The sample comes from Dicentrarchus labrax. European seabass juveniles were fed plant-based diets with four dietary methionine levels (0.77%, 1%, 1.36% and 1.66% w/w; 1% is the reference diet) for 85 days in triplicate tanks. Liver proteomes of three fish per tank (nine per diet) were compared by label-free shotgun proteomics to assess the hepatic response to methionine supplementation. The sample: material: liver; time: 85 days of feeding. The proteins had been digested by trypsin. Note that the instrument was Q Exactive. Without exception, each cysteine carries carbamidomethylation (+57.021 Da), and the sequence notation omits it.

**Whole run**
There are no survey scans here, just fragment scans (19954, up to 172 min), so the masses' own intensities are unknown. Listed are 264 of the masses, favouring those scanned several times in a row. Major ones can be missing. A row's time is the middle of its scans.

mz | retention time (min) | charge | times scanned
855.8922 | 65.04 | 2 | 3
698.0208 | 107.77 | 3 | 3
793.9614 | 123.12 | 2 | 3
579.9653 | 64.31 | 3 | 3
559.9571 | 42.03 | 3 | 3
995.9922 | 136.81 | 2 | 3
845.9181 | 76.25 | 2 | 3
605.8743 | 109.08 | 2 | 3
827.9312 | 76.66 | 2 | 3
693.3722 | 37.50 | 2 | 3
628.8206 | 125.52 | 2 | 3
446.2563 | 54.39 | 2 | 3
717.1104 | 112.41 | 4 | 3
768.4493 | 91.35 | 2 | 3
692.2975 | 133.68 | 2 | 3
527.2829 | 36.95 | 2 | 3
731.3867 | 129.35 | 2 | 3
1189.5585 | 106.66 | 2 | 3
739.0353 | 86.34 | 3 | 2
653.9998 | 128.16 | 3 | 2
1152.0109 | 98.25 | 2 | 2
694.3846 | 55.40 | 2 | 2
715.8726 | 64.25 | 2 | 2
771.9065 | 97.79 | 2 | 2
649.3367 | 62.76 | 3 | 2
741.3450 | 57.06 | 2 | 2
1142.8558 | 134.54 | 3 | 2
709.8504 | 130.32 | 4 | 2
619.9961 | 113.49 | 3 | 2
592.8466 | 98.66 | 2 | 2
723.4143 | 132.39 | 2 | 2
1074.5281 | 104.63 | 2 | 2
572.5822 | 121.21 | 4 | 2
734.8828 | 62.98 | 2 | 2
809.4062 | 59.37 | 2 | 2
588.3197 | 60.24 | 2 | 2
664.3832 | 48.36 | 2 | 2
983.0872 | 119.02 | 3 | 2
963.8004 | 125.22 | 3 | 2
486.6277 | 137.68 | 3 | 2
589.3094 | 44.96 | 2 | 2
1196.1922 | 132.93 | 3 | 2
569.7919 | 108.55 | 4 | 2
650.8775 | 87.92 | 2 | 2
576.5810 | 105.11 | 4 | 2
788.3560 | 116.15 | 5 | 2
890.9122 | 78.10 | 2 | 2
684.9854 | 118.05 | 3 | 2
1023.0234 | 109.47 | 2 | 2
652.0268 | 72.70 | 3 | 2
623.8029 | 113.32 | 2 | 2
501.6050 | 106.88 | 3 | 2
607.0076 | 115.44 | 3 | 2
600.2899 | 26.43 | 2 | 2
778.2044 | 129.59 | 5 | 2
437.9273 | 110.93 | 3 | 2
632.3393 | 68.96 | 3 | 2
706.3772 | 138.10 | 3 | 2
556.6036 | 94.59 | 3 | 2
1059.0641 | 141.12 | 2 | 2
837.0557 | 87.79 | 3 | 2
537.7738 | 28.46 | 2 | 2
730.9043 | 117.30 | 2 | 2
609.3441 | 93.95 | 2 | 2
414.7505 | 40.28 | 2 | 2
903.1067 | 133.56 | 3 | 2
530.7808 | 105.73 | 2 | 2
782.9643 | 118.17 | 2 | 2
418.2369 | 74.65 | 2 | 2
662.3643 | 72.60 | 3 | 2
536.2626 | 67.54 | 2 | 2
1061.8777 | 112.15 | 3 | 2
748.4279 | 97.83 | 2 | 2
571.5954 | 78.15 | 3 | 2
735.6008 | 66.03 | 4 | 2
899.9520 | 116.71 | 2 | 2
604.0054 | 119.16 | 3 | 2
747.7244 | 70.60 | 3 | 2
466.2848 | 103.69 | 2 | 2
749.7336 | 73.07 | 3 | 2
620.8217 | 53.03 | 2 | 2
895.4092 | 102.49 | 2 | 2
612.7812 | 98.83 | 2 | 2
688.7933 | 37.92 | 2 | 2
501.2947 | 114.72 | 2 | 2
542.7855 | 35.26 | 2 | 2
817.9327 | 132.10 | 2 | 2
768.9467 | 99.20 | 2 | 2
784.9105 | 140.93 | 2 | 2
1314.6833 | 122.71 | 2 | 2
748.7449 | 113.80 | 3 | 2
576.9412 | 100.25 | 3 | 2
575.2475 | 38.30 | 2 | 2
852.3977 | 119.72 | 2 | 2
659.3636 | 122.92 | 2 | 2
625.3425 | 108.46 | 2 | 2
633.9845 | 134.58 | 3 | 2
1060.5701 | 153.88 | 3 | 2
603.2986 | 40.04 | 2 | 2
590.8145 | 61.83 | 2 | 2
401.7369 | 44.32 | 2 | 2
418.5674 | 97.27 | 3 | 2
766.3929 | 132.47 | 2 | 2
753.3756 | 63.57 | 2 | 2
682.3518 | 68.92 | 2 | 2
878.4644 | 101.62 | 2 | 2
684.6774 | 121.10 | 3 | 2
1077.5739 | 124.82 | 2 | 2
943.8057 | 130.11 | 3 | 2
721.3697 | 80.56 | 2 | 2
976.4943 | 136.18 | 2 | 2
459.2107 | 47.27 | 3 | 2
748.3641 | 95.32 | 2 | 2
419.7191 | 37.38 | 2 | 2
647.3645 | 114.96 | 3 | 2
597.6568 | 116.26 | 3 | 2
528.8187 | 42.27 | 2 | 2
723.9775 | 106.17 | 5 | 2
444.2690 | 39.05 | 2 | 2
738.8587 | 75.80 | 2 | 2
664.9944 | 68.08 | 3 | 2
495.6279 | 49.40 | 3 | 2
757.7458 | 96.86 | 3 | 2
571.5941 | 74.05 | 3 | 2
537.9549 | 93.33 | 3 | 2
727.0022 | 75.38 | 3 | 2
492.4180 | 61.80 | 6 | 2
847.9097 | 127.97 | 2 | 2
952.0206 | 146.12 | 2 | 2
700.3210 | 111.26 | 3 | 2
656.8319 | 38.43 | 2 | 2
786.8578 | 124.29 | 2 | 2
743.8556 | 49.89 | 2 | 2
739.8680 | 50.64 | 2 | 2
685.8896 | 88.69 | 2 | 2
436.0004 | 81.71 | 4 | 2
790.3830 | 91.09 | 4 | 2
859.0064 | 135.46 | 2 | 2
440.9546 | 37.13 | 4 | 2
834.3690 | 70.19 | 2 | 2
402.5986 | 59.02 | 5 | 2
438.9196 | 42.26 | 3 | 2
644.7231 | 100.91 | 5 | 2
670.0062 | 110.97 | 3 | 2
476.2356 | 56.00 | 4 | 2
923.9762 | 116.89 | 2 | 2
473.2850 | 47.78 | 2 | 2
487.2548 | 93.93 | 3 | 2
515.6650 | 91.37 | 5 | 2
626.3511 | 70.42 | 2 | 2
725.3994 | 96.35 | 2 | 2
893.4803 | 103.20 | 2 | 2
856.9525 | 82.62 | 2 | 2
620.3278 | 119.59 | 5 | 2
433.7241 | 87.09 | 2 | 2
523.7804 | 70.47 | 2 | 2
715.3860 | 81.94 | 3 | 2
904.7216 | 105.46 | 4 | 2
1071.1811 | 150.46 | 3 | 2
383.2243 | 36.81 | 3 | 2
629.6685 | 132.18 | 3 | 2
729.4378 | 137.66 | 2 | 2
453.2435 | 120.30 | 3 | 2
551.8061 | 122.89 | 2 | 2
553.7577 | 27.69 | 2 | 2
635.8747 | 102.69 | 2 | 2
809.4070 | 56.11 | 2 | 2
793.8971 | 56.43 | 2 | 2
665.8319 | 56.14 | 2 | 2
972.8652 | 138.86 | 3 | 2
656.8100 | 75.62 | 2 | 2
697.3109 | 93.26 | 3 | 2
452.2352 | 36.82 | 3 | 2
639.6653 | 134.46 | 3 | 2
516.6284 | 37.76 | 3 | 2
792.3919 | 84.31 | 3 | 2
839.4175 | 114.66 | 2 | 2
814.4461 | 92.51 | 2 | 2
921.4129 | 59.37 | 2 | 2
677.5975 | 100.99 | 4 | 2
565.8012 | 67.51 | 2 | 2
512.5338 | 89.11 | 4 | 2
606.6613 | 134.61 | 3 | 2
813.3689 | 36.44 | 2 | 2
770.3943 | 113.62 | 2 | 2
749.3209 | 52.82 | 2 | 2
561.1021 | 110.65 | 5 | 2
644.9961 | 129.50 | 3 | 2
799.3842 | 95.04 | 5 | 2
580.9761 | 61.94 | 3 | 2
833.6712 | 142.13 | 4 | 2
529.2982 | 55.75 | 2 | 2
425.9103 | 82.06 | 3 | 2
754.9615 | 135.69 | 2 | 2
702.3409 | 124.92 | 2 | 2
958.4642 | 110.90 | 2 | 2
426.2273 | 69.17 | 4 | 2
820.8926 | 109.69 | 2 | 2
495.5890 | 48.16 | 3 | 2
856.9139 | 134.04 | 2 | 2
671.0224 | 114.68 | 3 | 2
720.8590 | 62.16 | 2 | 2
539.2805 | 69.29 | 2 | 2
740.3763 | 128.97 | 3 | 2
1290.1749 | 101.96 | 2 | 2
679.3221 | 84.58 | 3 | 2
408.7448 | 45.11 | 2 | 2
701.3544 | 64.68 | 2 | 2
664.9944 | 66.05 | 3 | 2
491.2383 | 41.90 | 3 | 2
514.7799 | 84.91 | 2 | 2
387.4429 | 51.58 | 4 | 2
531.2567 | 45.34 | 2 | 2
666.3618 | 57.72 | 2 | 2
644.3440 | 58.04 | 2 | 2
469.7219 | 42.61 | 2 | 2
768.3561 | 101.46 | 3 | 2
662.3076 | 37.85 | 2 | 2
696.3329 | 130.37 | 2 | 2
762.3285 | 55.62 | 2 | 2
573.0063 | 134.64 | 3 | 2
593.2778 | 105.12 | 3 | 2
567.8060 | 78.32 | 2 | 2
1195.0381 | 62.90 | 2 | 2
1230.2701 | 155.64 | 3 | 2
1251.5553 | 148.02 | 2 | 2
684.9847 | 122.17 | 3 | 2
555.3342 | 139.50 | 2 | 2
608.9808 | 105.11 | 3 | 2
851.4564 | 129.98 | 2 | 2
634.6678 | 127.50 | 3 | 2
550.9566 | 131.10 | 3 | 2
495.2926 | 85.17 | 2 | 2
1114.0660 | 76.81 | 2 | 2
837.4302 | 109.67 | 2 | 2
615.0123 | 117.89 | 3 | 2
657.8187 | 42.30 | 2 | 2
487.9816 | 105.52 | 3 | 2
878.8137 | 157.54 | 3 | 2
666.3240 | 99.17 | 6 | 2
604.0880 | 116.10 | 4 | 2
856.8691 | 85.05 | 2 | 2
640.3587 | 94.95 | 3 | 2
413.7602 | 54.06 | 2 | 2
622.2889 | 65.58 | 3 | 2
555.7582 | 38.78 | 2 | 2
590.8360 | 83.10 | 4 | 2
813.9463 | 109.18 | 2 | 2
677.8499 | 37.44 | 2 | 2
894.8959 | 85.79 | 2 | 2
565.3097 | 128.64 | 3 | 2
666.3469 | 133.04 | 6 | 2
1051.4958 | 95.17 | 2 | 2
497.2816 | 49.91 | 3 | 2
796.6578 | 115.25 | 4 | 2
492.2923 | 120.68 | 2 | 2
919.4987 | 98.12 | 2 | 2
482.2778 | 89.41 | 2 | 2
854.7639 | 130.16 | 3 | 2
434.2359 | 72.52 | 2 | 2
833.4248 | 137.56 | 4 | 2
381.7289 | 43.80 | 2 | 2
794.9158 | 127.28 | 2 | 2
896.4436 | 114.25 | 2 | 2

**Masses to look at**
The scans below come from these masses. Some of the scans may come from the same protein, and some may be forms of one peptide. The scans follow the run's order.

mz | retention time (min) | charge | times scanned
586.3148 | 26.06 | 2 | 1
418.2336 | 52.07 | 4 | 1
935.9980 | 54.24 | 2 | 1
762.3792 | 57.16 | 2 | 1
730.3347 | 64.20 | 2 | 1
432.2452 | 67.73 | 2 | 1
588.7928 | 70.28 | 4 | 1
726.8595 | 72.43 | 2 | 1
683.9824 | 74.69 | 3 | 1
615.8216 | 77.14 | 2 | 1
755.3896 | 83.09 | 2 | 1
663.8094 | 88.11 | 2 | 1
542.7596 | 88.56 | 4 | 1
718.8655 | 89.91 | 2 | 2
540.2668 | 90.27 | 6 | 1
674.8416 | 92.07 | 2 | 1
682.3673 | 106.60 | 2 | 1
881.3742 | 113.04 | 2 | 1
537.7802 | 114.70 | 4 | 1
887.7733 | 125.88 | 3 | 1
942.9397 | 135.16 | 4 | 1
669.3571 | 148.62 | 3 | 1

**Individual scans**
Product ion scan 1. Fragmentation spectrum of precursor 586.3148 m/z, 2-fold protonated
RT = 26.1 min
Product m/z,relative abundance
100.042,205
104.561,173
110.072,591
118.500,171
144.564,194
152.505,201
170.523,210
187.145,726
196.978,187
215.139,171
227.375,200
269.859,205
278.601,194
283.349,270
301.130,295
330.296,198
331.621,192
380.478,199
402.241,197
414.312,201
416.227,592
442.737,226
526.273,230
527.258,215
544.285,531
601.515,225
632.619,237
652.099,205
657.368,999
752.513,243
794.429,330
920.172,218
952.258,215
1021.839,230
Rank 1: TIYHLQPSGR (near certain, 99%)
Source protein: S-adenosylmethionine synthase (mat1a, A0A8C4D990)
Labelled peaks: 110.072 [H immonium], 187.145 [a2], 215.139 [b2], 301.130 [int YH], 416.227 [y4], 526.273 [y5-H2O], 527.258 [y5-NH3], 544.285 [y5], 657.368 [y6], 794.429 [y7]

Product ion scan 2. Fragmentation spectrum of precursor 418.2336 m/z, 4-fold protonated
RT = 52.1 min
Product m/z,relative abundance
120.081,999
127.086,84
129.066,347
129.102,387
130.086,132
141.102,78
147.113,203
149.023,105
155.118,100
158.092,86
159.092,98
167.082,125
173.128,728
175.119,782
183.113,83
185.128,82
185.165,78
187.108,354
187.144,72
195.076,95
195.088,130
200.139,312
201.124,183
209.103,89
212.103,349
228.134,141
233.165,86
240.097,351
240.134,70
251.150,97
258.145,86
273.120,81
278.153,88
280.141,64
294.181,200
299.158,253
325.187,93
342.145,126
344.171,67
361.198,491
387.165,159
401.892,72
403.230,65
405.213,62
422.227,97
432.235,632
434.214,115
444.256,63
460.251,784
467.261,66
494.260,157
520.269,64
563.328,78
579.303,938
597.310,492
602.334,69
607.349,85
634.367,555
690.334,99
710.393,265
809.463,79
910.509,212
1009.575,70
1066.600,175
Rank 1: PNIAAHGVTVLHGLDR (near certain, 99%)
Source protein: Hemoglobin beta embryonic-2 (LOC127373149, A0A1L6V011) (or a close relative)
Labelled peaks: 158.092 [y1-NH3], 175.119 [y1], 195.076 [b2-NH3], 212.103 [b2], 240.134 [int GVT-H2O], 258.145 [int GVT], 273.120 [y2-NH3], 280.141 [int AAH], 299.158 [y5²⁺], 325.187 [b3], 401.892 [y11³⁺], 403.230 [y3], 422.227 [b9-H2O²⁺], 460.251 [y4], 467.261 [b5], 579.303 [y5-H2O], 597.310 [y5], 602.334 [y11²⁺], 710.393 [y6], 809.463 [y7], 910.509 [y8], 1009.575 [y9], 1066.600 [y10]

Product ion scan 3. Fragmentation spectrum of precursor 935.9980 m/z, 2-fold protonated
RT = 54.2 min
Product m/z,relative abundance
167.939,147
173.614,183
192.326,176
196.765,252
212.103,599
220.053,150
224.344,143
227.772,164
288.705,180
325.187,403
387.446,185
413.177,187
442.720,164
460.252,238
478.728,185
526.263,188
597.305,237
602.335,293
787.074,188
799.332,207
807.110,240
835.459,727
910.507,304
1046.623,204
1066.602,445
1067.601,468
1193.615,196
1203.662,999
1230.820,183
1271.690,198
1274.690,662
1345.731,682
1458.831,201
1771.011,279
Relative to scan 2, the neutral mass is about 201.08 Da heavier. Recurring here: scan 2's y4, y8, y10 and y11²⁺. Moved by the same mass: scan 2's b2 to 413.177 (b4 here), b3 to 526.263 (b5 here).
Rank 1: SNPNIAAHGVTVLHGLDR (near certain, 99%)
Source protein: Hemoglobin beta embryonic-2 (LOC127373149, A0A1L6V011) (or a close relative)
Labelled peaks: 212.103 [int NP], 325.187 [int PNI], 413.177 [b4], 460.252 [y4], 526.263 [b5], 597.305 [b6], 602.335 [y11²⁺], 835.459 [y16²⁺], 910.507 [y8], 1066.602 [y10], 1067.601 [y10 M+1], 1203.662 [y11], 1274.690 [b13], 1345.731 [y13], 1458.831 [y14]

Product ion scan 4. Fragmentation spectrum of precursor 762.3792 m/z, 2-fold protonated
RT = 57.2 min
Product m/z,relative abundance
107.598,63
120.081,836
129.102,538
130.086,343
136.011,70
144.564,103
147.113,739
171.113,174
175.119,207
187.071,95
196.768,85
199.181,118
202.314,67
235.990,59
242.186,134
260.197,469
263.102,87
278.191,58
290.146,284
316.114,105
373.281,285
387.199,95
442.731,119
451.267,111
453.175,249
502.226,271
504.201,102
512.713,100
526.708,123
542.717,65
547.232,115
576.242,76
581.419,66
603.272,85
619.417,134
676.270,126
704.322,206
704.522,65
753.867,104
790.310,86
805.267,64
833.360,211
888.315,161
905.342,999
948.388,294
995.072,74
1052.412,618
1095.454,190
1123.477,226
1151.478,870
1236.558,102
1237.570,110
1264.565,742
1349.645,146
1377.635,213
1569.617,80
Rank 1: no reliable match
A peptide near this m/z would explain some peaks: LGEEFDETTPDDR (2+, m/z 762.32): 171.113 [b2], 175.119 [y1], 290.146 [y2], 502.226 [y4], 603.272 [y5], 704.322 [y6], 833.360 [y7], 948.388 [y8], 1095.454 [y9]

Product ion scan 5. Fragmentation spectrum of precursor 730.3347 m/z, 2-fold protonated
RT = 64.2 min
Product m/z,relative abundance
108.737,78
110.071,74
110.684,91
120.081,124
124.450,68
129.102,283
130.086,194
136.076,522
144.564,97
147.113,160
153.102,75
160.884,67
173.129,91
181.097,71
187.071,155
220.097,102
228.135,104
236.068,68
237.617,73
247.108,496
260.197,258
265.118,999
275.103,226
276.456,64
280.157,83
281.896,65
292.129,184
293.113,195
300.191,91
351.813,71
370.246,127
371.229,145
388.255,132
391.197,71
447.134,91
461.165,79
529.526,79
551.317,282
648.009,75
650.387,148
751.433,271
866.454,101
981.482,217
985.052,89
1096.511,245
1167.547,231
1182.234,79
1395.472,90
Rank 1: EYADDDTVYQLK (near certain, 99%)
Source protein: Ubiquitin thioesterase (A0A8C4IJ59)
Labelled peaks: 129.102 [y1-H2O], 130.086 [y1-NH3], 136.076 [Y immonium], 147.113 [y1], 187.071 [int AD], 260.197 [y2], 265.118 [a2], 275.103 [b2-H2O], 292.129 [int YQ], 293.113 [b2], 370.246 [y3-H2O], 371.229 [y3-NH3], 388.255 [y3], 391.197 [int VYQ], 447.134 [int DDDT], 461.165 [b4-H2O], 551.317 [y4], 650.387 [y5], 751.433 [y6], 866.454 [y7], 981.482 [y8], 1096.511 [y9], 1167.547 [y10]

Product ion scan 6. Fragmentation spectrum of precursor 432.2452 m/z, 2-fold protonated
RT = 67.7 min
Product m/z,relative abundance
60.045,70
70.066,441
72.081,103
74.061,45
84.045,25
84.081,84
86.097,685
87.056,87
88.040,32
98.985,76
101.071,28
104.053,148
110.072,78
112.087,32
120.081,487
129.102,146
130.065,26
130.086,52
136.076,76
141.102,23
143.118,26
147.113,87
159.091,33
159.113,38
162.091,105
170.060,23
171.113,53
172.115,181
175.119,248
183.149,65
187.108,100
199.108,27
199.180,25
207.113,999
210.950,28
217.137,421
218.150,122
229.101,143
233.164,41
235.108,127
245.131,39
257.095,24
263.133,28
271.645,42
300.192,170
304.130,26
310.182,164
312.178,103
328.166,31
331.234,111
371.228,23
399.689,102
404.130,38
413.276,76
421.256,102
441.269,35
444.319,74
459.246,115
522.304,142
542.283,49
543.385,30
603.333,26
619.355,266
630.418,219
Rank 1: MLPTFVR (toss-up, 40%)
Source protein: hexokinase (LOC127352233, A0A8P4GIA9), if the peptide is right
Labelled peaks: 70.066 [P immonium], 72.081 [V immonium], 74.061 [T immonium], 86.097 [L/I immonium], 104.053 [M immonium], 112.087 [R-NH3 immonium], 120.081 [F immonium], 171.113 [int PT-CO], 175.119 [y1], 199.108 [int PT], 217.137 [a2], 245.131 [b2], 310.182 [y5²⁺], 421.256 [y3], 522.304 [y4], 619.355 [y5]
Likely also present: SFSVILAK (2+, m/z 432.76): 147.113 [y1], 218.150 [y2], 235.108 [b2], 331.234 [y3], 444.319 [y4], 543.385 [y5], 630.418 [y6]

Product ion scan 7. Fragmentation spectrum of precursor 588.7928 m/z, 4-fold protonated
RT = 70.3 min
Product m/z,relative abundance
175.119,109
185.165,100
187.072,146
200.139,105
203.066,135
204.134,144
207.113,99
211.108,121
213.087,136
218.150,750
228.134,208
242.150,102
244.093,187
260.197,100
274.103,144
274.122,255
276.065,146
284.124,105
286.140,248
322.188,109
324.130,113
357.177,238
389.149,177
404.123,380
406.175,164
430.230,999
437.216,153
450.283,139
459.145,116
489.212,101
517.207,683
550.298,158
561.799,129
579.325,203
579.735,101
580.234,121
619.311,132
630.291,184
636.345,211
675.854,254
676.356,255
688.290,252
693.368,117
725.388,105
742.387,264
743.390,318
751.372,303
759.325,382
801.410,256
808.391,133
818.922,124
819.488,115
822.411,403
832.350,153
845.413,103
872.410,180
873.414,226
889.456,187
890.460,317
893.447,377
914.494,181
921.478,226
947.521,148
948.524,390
Rank 1: ICDQISDAVLDAHLKQDPDAK (near certain, 99%)
Source protein: S-adenosylmethionine synthase (mat1a, A0A8C4D990)
Labelled peaks: 200.139 [y2-H2O], 218.150 [y2], 274.103 [int SDA], 274.122 [b2], 284.124 [int PDA], 286.140 [int DAV], 322.188 [int AHL], 324.130 [int DAH], 357.177 [int DQI], 389.149 [b3], 404.123 [int CDQ], 430.230 [y4], 437.216 [int LDAH], 450.283 [int AHLK], 489.212 [a4], 517.207 [b4], 561.799 [y10²⁺], 619.311 [y11²⁺], 630.291 [b5], 675.854 [y12²⁺], 676.356 [y12²⁺ M+1], 725.388 [y13²⁺], 801.410 [y7], 832.350 [b7], 914.494 [y8]

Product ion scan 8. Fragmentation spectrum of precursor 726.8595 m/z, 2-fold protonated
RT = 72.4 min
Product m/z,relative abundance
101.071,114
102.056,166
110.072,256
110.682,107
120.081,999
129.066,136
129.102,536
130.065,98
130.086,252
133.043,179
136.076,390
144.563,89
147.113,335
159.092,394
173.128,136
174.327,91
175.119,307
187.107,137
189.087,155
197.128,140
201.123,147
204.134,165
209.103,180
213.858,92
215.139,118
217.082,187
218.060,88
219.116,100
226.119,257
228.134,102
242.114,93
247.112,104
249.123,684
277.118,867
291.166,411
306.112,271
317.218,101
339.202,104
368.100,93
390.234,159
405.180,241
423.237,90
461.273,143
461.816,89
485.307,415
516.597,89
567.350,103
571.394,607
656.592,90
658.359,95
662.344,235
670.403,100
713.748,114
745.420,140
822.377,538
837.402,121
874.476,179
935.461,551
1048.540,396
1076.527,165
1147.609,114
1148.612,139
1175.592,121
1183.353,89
Rank 1: TGM[+15.9949]VLLCGEITSR (near certain, 99%)
Source protein: S-adenosylmethionine synthase (mat1a, A0A8C4D990)
Labelled peaks: 102.056 [E immonium], 133.043 [C(cam) immonium], 175.119 [y1], 242.114 [b3-CH4SO], 306.112 [b3], 405.180 [b4], 567.350 [b6-CH4SO], 662.344 [y6], 822.377 [y7], 935.461 [y8], 1048.540 [y9], 1147.609 [y10], 1148.612 [y10 M+1]

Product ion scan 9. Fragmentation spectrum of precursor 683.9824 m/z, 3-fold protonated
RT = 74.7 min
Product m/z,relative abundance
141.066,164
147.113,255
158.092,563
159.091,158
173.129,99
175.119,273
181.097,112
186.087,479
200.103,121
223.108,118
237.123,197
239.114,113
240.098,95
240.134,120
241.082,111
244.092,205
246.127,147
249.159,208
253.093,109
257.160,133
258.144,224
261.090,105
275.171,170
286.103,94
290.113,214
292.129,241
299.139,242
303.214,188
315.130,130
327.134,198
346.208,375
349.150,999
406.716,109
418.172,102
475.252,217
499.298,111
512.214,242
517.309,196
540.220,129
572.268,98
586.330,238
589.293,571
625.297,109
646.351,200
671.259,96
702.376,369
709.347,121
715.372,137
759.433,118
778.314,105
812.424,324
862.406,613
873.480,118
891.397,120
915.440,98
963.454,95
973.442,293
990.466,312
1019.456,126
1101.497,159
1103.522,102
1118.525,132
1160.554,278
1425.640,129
Rank 1: NAYYIGSYQQCINEAQK (near certain, 99%)
Source protein: Coatomer subunit epsilon (A0A8C4HGC4)
Labelled peaks: 147.113 [y1], 158.092 [a2], 186.087 [b2], 200.103 [int AQ], 244.092 [int NE], 257.160 [y2-H2O], 258.144 [y2-NH3], 275.171 [y2], 292.129 [int YQ], 299.139 [int YY-CO], 315.130 [int NEA], 327.134 [int YY], 346.208 [y3], 349.150 [b3], 475.252 [y4], 512.214 [b4], 572.268 [y5-NH3], 589.293 [y5], 625.297 [b5], 702.376 [y6], 862.406 [y7], 973.442 [y8-NH3], 990.466 [y8], 1101.497 [y9-NH3], 1118.525 [y9], 1425.640 [y12]

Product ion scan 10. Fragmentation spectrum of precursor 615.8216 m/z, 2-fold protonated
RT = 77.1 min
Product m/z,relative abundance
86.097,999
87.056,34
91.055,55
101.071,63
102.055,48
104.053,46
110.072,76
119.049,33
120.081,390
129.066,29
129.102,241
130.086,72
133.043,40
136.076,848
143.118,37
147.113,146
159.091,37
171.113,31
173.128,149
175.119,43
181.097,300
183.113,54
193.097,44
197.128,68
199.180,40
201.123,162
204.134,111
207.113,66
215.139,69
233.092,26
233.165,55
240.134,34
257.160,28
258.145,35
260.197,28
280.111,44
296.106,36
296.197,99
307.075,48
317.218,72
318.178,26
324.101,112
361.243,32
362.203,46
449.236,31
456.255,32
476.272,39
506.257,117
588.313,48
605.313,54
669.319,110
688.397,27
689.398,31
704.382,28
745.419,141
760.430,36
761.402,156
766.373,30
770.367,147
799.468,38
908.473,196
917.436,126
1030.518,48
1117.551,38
Rank 1: ISLFTYGSSQK (near certain, 99%)
Source protein: S-adenosylmethionine synthase (mat1a, A0A8C4D990)
Labelled peaks: 86.097 [L/I immonium], 101.071 [Q immonium], 120.081 [F immonium], 129.102 [y1-H2O], 130.086 [y1-NH3], 136.076 [Y immonium], 147.113 [y1], 173.128 [a2], 183.113 [b2-H2O], 201.123 [b2], 257.160 [y2-H2O], 258.145 [y2-NH3], 296.197 [b3-H2O], 362.203 [y3], 449.236 [y4], 506.257 [y5], 669.319 [y6], 770.367 [y7], 917.436 [y8], 1030.518 [y9], 1117.551 [y10]

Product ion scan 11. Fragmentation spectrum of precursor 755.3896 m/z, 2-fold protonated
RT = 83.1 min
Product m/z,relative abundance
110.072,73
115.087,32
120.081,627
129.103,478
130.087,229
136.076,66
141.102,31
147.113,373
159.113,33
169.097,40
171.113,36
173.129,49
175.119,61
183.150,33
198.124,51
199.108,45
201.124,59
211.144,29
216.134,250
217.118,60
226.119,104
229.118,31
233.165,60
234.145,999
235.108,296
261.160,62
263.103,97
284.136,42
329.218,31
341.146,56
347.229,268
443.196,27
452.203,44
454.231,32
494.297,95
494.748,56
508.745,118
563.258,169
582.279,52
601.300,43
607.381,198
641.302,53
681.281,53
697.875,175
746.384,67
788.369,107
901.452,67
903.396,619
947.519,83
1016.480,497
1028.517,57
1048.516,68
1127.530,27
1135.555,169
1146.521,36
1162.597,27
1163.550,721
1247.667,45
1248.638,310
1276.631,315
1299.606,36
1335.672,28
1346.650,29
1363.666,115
Rank 1: DFSGRPQDLFISK (near certain, 99%)
Source protein: Cytochrome P450 2F2-like (LOC127353444, A0A8P4G8B7)
Labelled peaks: 120.081 [F immonium], 129.103 [y1-H2O], 130.087 [y1-NH3], 147.113 [y1], 173.129 [int IS-CO], 198.124 [int PQ-CO], 201.124 [int IS], 216.134 [y2-H2O], 217.118 [y2-NH3], 226.119 [int PQ], 229.118 [int DL], 233.165 [int LF-CO], 234.145 [y2], 235.108 [a2], 261.160 [int LF], 263.103 [b2], 329.218 [y3-H2O], 341.146 [int PQD], 347.229 [y3], 443.196 [b8-H2O²⁺], 452.203 [b8²⁺], 454.231 [int PQDL], 494.297 [y4], 508.745 [b9²⁺], 563.258 [b5], 582.279 [b10²⁺], 601.300 [int PQDLF], 607.381 [y5], 697.875 [y12²⁺], 746.384 [precursor-H2O²⁺], 788.369 [b7], 903.396 [b8], 947.519 [y8], 1016.480 [b9], 1135.555 [a10], 1146.521 [b10-NH3], 1163.550 [b10], 1247.667 [y11], 1248.638 [a11], 1276.631 [b11], 1335.672 [a12], 1346.650 [b12-NH3], 1363.666 [b12]

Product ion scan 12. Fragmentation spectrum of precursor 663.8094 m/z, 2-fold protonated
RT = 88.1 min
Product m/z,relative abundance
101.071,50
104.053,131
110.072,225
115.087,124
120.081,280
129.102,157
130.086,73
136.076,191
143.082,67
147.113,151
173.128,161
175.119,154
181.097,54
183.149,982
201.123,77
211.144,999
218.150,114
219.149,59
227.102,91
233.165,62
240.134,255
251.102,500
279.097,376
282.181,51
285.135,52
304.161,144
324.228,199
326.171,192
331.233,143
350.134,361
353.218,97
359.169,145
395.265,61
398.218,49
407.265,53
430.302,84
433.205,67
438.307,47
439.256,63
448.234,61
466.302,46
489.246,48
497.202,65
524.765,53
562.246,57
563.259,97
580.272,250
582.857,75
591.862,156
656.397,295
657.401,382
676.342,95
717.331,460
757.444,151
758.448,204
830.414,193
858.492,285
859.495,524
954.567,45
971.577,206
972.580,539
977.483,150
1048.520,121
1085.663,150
Rank 1: DYAFIHFEER (near certain, 99%)
Source protein: Synaptotagmin binding cytoplasmic RNA interacting protein (A0A8C4D9Y9)
Labelled peaks: 110.072 [H immonium], 120.081 [F immonium], 136.076 [Y immonium], 175.119 [y1], 251.102 [a2], 279.097 [b2], 304.161 [y2], 350.134 [b3], 359.169 [y5²⁺], 398.218 [int FIH], 433.205 [y3], 489.246 [y7²⁺], 497.202 [b4], 524.765 [y8²⁺], 580.272 [y4], 717.331 [y5], 830.414 [y6], 977.483 [y7], 1048.520 [y8]

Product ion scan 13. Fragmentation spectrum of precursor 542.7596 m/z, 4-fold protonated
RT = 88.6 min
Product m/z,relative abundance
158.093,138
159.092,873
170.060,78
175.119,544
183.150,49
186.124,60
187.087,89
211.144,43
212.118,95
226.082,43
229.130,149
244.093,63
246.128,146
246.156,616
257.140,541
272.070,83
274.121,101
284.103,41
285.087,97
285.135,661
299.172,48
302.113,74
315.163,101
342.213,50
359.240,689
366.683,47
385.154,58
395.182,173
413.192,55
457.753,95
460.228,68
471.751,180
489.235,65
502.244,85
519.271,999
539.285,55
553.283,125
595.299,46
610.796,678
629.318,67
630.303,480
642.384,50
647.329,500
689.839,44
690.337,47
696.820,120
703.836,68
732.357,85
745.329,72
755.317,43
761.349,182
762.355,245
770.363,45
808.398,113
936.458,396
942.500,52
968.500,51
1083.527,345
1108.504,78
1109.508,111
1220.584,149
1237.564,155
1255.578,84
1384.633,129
Rank 1: HFQYRPLYDWDQCLAR (near certain, 99%)
Source protein: Hydroxy-delta-5-steroid dehydrogenase, 3 beta- and steroid delta-isomerase (hsd3b7, A0A8C4ES60)
Labelled peaks: 158.093 [y1-NH3], 159.092 [W immonium], 175.119 [y1], 183.150 [int PL-CO], 211.144 [int PL], 229.130 [y2-NH3], 244.093 [int DQ], 246.128 [int CL-CO], 246.156 [y2], 257.140 [a2], 274.121 [int CL], 285.135 [b2], 302.113 [int DW], 342.213 [y3-NH3], 359.240 [y3], 366.683 [b5²⁺], 395.182 [b3-H2O], 413.192 [b3], 471.751 [b7²⁺], 489.235 [int PLYD], 502.244 [y4-NH3], 519.271 [y4], 553.283 [b8²⁺], 595.299 [int FQYR], 610.796 [b9²⁺], 630.303 [y5-NH3], 647.329 [y5], 703.836 [b10²⁺], 732.357 [b5], 745.329 [y6-NH3], 761.349 [b11²⁺], 762.355 [y6], 942.500 [b7], 1220.584 [b9]

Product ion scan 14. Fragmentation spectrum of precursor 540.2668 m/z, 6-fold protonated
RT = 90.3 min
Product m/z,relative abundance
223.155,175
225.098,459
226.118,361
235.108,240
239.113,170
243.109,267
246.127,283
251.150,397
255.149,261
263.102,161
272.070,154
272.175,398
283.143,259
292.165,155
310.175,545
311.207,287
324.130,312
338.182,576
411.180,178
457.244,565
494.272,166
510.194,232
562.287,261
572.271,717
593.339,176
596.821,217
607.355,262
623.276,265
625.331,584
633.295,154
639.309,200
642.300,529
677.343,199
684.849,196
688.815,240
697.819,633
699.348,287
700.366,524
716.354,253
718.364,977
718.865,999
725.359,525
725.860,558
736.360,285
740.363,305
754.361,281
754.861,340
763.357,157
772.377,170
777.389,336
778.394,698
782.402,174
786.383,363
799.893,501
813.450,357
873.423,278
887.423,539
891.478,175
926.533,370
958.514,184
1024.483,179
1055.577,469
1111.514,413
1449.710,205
Rank 1: GGQCLHTCSLRPTGIYGEGHELIKDFYK (very likely, 90%)
Source protein: Hydroxy-delta-5-steroid dehydrogenase, 3 beta- and steroid delta-isomerase (hsd3b7, A0A8C4ES60)
Labelled peaks: 225.098 [b3-H2O], 243.109 [b3], 292.165 [y2-H2O], 310.175 [y2], 324.130 [int EGH], 411.180 [int CLH], 457.244 [y3], 572.271 [y4], 596.821 [y9²⁺], 625.331 [y10²⁺], 700.366 [y5], 718.364 [y12²⁺], 718.865 [y12²⁺ M+1], 763.357 [b14²⁺], 799.893 [y13²⁺], 813.450 [y6], 926.533 [y7], 1055.577 [y8]
Likely also present: VGVISHIPAGISHTFSFTER (4+, m/z 539.54): 593.339 [b6], 639.309 [y5], 887.423 [y7], 1024.483 [y8], 1111.514 [y9], 1449.710 [y13]

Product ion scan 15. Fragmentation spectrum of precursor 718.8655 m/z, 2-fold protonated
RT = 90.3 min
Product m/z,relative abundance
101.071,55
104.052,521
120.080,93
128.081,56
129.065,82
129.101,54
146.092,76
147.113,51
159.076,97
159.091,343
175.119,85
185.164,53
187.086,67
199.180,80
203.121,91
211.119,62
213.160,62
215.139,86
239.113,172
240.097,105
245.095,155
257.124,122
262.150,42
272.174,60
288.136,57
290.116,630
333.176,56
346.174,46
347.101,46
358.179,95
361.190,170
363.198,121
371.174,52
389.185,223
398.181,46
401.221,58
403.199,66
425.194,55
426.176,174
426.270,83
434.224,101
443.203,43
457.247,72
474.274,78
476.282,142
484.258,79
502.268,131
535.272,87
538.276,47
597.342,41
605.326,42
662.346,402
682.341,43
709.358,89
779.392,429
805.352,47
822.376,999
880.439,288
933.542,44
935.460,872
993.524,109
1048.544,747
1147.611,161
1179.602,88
Against scan 8, the neutral mass is about 15.99 Da lighter. The peaks in common include that scan's y1, y6, y7, y8, y9 and y10. Shifted by that mass: scan 8's b3 to 290.116, b4 to 389.185.
Rank 1: TGMVLLCGEITSR (near certain, 99%)
Source protein: S-adenosylmethionine synthase (mat1a, A0A8C4D990)
Labelled peaks: 104.052 [M immonium], 159.076 [b2], 175.119 [y1], 185.164 [int VL-CO], 213.160 [int VL], 215.139 [int IT], 262.150 [y2], 288.136 [int GMV], 290.116 [b3], 346.174 [y3-NH3], 347.101 [int CGE], 361.190 [a4], 363.198 [y3], 371.174 [b4-H2O], 389.185 [b4], 401.221 [int GMVL], 474.274 [a5], 476.282 [y4], 484.258 [b5-H2O], 502.268 [b5], 597.342 [b6-H2O], 605.326 [y5], 662.346 [y6], 805.352 [y7-NH3], 822.376 [y7], 935.460 [y8], 1048.544 [y9], 1147.611 [y10]

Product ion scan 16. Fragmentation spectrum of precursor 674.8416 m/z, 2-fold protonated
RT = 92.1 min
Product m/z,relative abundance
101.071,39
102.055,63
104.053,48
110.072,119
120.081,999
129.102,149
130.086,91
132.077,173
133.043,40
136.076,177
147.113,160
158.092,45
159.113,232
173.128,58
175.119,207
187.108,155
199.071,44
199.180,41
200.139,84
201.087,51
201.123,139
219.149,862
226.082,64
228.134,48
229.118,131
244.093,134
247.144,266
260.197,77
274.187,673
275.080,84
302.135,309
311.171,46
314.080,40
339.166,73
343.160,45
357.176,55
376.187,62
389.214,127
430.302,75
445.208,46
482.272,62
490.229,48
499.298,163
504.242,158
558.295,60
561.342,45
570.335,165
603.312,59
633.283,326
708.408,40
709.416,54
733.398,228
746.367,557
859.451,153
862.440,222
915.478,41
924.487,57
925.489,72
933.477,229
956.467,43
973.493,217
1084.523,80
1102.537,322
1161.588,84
Rank 1: FVENLLEDDVR (near certain, 99%)
Source protein: Protein farnesyltransferase/geranylgeranyltransferase type-1 subunit alpha (fnta, A0A8C4GJV0)
Labelled peaks: 102.055 [E immonium], 120.081 [F immonium], 158.092 [y1-NH3], 175.119 [y1], 200.139 [int NL-CO], 201.123 [int VE-CO], 219.149 [a2], 226.082 [int EN-H2O], 228.134 [int NL], 229.118 [int VE], 244.093 [int EN], 247.144 [b2], 274.187 [y2], 339.166 [int ENL-H2O], 343.160 [int VEN], 357.176 [int ENL], 376.187 [b3], 389.214 [y3], 490.229 [b4], 504.242 [y4], 603.312 [b5], 633.283 [y5], 746.367 [y6], 859.451 [y7], 956.467 [y8-NH3], 973.493 [y8], 1084.523 [y9-H2O], 1102.537 [y9]
Likely also present: NCM[+15.9949]SEFMGLIK (2+, m/z 673.30): 147.113 [y1], 260.197 [y2], 275.080 [b2], 430.302 [y4], 561.342 [y5], 708.408 [y6], 924.487 [y8]

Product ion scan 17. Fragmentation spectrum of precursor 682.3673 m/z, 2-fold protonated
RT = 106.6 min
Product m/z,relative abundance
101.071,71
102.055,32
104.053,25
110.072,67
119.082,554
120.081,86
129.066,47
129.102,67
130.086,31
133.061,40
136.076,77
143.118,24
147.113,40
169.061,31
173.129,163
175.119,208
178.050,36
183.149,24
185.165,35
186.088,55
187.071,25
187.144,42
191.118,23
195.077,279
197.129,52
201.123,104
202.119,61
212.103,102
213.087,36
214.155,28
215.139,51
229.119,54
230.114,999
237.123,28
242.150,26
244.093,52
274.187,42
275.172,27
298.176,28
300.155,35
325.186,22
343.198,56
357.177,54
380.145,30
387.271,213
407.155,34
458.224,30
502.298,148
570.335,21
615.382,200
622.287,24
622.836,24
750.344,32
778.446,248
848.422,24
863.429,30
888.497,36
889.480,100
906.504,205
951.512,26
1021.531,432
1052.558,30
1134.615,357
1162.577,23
Rank 1: TQIDQYIDLVR (near certain, 99%)
Source protein: Reticulon (rtn3, A0A8P4G0V0)
Labelled peaks: 101.071 [Q immonium], 136.076 [Y immonium], 175.119 [y1], 201.123 [int ID-CO], 202.119 [a2], 212.103 [b2-H2O], 213.087 [b2-NH3], 214.155 [int QI-CO], 229.119 [int ID], 230.114 [b2], 242.150 [int QI], 244.093 [int DQ], 274.187 [y2], 325.186 [b3-H2O], 343.198 [b3], 357.177 [int QID], 387.271 [y3], 407.155 [int DQY], 458.224 [b4], 502.298 [y4], 615.382 [y5], 622.836 [y10-H2O²⁺], 778.446 [y6], 888.497 [y7-H2O], 889.480 [y7-NH3], 906.504 [y7], 1021.531 [y8], 1134.615 [y9]

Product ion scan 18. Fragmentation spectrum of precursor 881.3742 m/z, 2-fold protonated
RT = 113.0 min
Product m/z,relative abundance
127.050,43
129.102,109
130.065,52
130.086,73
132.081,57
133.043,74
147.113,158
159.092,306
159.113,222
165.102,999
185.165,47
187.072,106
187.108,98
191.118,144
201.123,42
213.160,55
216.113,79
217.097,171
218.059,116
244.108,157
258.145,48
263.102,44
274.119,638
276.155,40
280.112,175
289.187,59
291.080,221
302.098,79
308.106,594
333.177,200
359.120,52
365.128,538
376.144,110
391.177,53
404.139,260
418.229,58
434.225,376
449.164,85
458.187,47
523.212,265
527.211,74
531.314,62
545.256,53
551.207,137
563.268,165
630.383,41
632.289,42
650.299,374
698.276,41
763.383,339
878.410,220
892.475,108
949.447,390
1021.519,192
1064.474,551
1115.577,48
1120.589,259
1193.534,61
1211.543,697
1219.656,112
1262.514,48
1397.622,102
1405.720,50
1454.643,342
Rank 1: unknown

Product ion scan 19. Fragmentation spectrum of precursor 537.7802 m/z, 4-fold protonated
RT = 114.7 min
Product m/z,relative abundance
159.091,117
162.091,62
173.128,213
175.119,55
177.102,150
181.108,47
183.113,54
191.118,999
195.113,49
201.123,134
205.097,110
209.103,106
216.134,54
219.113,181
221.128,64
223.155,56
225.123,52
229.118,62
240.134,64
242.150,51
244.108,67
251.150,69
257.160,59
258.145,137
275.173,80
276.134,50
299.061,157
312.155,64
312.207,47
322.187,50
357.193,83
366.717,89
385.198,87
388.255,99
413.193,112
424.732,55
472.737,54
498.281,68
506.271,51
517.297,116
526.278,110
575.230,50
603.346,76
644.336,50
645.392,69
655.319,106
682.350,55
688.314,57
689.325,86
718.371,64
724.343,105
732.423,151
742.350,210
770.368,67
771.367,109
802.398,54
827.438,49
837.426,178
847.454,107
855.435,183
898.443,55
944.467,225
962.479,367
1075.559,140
Rank 1: AFGFAHLESLLDDSKELQK (near certain, 99%)
Source protein: Ubiquitin thioesterase (A0A8C4IJ59)
Labelled peaks: 173.128 [int SL-CO], 177.102 [int FG-CO], 181.108 [int AH-CO], 183.113 [int SL-H2O], 191.118 [a2], 201.123 [int SL], 205.097 [int FG], 209.103 [int AH], 216.134 [int SK], 219.113 [b2], 223.155 [int HL-CO], 229.118 [int LD], 242.150 [int LQ], 251.150 [int HL], 257.160 [y2-H2O], 258.145 [y2-NH3], 275.173 [y2], 276.134 [b3], 322.187 [int AHL], 366.717 [y6²⁺], 388.255 [y3], 413.193 [int GFAH], 472.737 [y8-H2O²⁺], 517.297 [y4], 645.392 [y5], 732.423 [y6], 847.454 [y7], 944.467 [y8-H2O], 962.479 [y8], 1075.559 [y9]

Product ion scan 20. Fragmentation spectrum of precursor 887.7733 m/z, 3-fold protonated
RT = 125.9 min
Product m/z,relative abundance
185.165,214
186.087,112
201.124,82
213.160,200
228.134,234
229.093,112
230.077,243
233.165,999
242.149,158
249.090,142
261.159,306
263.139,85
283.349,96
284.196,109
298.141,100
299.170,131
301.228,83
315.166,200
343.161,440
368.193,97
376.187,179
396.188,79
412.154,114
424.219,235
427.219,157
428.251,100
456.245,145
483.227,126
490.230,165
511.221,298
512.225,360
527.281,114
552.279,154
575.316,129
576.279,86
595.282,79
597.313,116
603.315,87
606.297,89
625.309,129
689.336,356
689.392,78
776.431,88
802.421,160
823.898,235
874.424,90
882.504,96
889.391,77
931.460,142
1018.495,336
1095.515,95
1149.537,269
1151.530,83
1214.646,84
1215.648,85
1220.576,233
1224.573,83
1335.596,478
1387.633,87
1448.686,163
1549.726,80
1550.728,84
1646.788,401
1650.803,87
Rank 1: FLDGGLLANNPTLDAMSEIHQYNK (near certain, 99%)
Source protein: phospholipase A2 (pla2g6, A0A8C4DFP7)
Labelled peaks: 186.087 [int AN], 228.134 [int GGL], 229.093 [int NN], 230.077 [int DGG], 233.165 [a2], 261.159 [b2], 284.196 [int GLL], 299.170 [int LAN], 343.161 [int LDGG], 376.187 [b3], 424.219 [y3], 427.219 [int PTLD], 490.230 [b5], 552.279 [y4], 575.316 [a6], 603.315 [b6], 689.336 [y5], 802.421 [y6], 823.898 [y14²⁺], 931.460 [y7], 1018.495 [y8], 1149.537 [y9], 1220.576 [y10], 1335.596 [y11], 1448.686 [y12], 1549.726 [y13], 1550.728 [y13 M+1], 1646.788 [y14]

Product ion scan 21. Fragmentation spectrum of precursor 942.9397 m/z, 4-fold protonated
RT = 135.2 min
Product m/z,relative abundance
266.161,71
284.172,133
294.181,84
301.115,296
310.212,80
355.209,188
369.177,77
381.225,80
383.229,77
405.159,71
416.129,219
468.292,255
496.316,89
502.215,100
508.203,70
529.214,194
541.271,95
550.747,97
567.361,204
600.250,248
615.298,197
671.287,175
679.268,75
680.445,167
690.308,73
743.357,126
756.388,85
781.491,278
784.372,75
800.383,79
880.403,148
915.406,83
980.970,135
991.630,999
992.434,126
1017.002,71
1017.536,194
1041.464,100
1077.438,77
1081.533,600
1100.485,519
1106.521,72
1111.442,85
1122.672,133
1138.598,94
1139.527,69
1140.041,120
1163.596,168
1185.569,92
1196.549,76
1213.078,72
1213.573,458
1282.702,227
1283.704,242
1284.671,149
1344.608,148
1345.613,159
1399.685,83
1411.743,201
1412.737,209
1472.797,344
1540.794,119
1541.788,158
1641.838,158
Rank 1: KEEDIGAGDQGLMFGYATDETEECMPLTIVLAHK (near certain, 99%)
Source protein: S-adenosylmethionine synthase (mat1a, A0A8C4D990)
Labelled peaks: 266.161 [y2-H2O], 284.172 [y2], 301.115 [int GDQ], 355.209 [y3], 369.177 [b3-H2O], 468.292 [y4], 496.316 [y9²⁺], 502.215 [b4], 550.747 [b11²⁺], 567.361 [y5], 615.298 [b5], 680.445 [y6], 743.357 [b7], 781.491 [y7], 800.383 [b8], 915.406 [b9], 991.630 [y9], 1100.485 [b11], 1122.672 [y10], 1185.569 [a12], 1196.549 [b12-NH3], 1213.078 [y21²⁺], 1213.573 [b12], 1282.702 [y11], 1283.704 [y11 M+1], 1344.608 [b13], 1345.613 [b13 M+1], 1411.743 [y12], 1412.737 [y12 M+1], 1540.794 [y13], 1541.788 [y13 M+1], 1641.838 [y14]

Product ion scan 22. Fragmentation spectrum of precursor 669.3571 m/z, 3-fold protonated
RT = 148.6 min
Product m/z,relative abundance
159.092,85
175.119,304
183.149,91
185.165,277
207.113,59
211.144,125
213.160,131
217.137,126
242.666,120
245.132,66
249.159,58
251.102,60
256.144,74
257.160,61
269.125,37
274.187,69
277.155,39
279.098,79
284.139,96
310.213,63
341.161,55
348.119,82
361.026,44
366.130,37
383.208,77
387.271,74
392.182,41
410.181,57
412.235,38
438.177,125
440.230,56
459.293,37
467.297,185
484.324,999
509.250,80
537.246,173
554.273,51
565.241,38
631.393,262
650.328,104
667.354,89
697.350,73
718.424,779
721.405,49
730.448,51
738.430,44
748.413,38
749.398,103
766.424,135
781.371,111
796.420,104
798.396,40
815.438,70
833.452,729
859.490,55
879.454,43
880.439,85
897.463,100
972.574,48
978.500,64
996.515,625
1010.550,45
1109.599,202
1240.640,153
Rank 1: LVNGPWVMLYDSFPLVR (near certain, 99%)
Source protein: Cytochrome P450 2F2-like (LOC127353444, A0A8P4G8B7)
Labelled peaks: 159.092 [W immonium], 175.119 [y1], 183.149 [int PL-CO], 185.165 [a2], 211.144 [int PL], 213.160 [b2], 217.137 [int ML-CO], 242.666 [y4²⁺], 245.132 [int ML], 249.159 [int LY-CO], 251.102 [int YD-CO], 256.144 [int PW-CO], 257.160 [y2-NH3], 269.125 [int NGP], 274.187 [y2], 277.155 [int LY], 279.098 [int YD], 284.139 [int PW], 310.213 [int PLV], 341.161 [int GPW], 348.119 [int YDS-H2O], 366.130 [int YDS], 383.208 [int PWV], 387.271 [y3], 392.182 [int LYD], 440.230 [int GPWV], 467.297 [y4-NH3], 484.324 [y4], 631.393 [y5], 650.328 [b6-NH3], 667.354 [b6], 718.424 [y6], 738.430 [a7], 748.413 [b7-H2O], 749.398 [b7-NH3], 766.424 [b7], 815.438 [y7-H2O], 833.452 [y7], 879.454 [b8-H2O], 880.439 [b8-NH3], 897.463 [b8], 978.500 [y8-H2O], 996.515 [y8], 1010.550 [b9], 1109.599 [y9], 1240.640 [y10]

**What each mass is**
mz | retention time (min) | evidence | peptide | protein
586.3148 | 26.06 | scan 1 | TIYHLQPSGR | mat1a
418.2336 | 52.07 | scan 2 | PNIAAHGVTVLHGLDR | Hemoglobin beta embryonic-2 (A0A1L6V011) (or a close relative)
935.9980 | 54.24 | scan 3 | SNPNIAAHGVTVLHGLDR | Hemoglobin beta embryonic-2 (A0A1L6V011) (or a close relative)
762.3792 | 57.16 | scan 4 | unknown | -
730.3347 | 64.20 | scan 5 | EYADDDTVYQLK | Ubiquitin thioesterase (A0A8C4IJ59)
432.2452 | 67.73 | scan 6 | MLPTFVR (only a guess) | hexokinase (A0A8P4GIA9), if the peptide is right
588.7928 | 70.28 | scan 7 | ICDQISDAVLDAHLKQDPDAK | mat1a
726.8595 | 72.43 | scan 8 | TGM[+15.9949]VLLCGEITSR | mat1a
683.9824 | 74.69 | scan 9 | NAYYIGSYQQCINEAQK | Coatomer subunit epsilon (A0A8C4HGC4)
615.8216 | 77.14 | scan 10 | ISLFTYGSSQK | mat1a
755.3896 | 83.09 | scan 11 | DFSGRPQDLFISK | Cytochrome P450 2F2-like (A0A8P4G8B7)
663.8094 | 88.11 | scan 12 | DYAFIHFEER | Synaptotagmin binding cytoplasmic RNA interacting protein (A0A8C4D9Y9)
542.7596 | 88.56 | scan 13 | HFQYRPLYDWDQCLAR | hsd3b7
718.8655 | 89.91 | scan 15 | TGMVLLCGEITSR | mat1a
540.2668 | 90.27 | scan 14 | GGQCLHTCSLRPTGIYGEGHELIKDFYK | hsd3b7
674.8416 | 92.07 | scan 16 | FVENLLEDDVR | fnta
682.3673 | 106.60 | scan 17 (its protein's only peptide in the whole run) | TQIDQYIDLVR | rtn3 (rests on one peptide)
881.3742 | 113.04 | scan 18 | unknown | -
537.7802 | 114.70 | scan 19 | AFGFAHLESLLDDSKELQK | Ubiquitin thioesterase (A0A8C4IJ59)
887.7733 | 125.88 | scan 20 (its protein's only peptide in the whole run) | FLDGGLLANNPTLDAMSEIHQYNK | pla2g6 (rests on one peptide)
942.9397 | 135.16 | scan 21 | KEEDIGAGDQGLMFGYATDETEECMPLTIVLAHK | mat1a
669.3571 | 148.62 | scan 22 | LVNGPWVMLYDSFPLVR | Cytochrome P450 2F2-like (A0A8P4G8B7)

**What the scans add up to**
- Scans 1, 7, 8, 10, 15 and 21: 5 peptides of S-adenosylmethionine synthase (mat1a, A0A8C4D990). These scans cover residues 25-45, 54-66, 118-151, 232-241 and 322-332 of its 387 residues.
- Scans 2 and 3: 2 peptides of Hemoglobin beta embryonic-2 (LOC127373149, A0A1L6V011). These scans cover residues 57-74 of its 147 residues.
- Scans 5 and 19: 2 peptides of Ubiquitin thioesterase (A0A8C4IJ59). These scans cover residues 54-65 and 89-107 of its 270 residues.
- Scans 11 and 22: 2 peptides of Cytochrome P450 2F2-like (LOC127353444, A0A8P4G8B7). These scans cover residues 91-103 and 206-222 of its 489 residues.
- Scans 13 and 14: 2 peptides of Hydroxy-delta-5-steroid dehydrogenase, 3 beta- and steroid delta-isomerase (hsd3b7, A0A8C4ES60). These scans cover residues 178-205 and 335-350 of its 366 residues.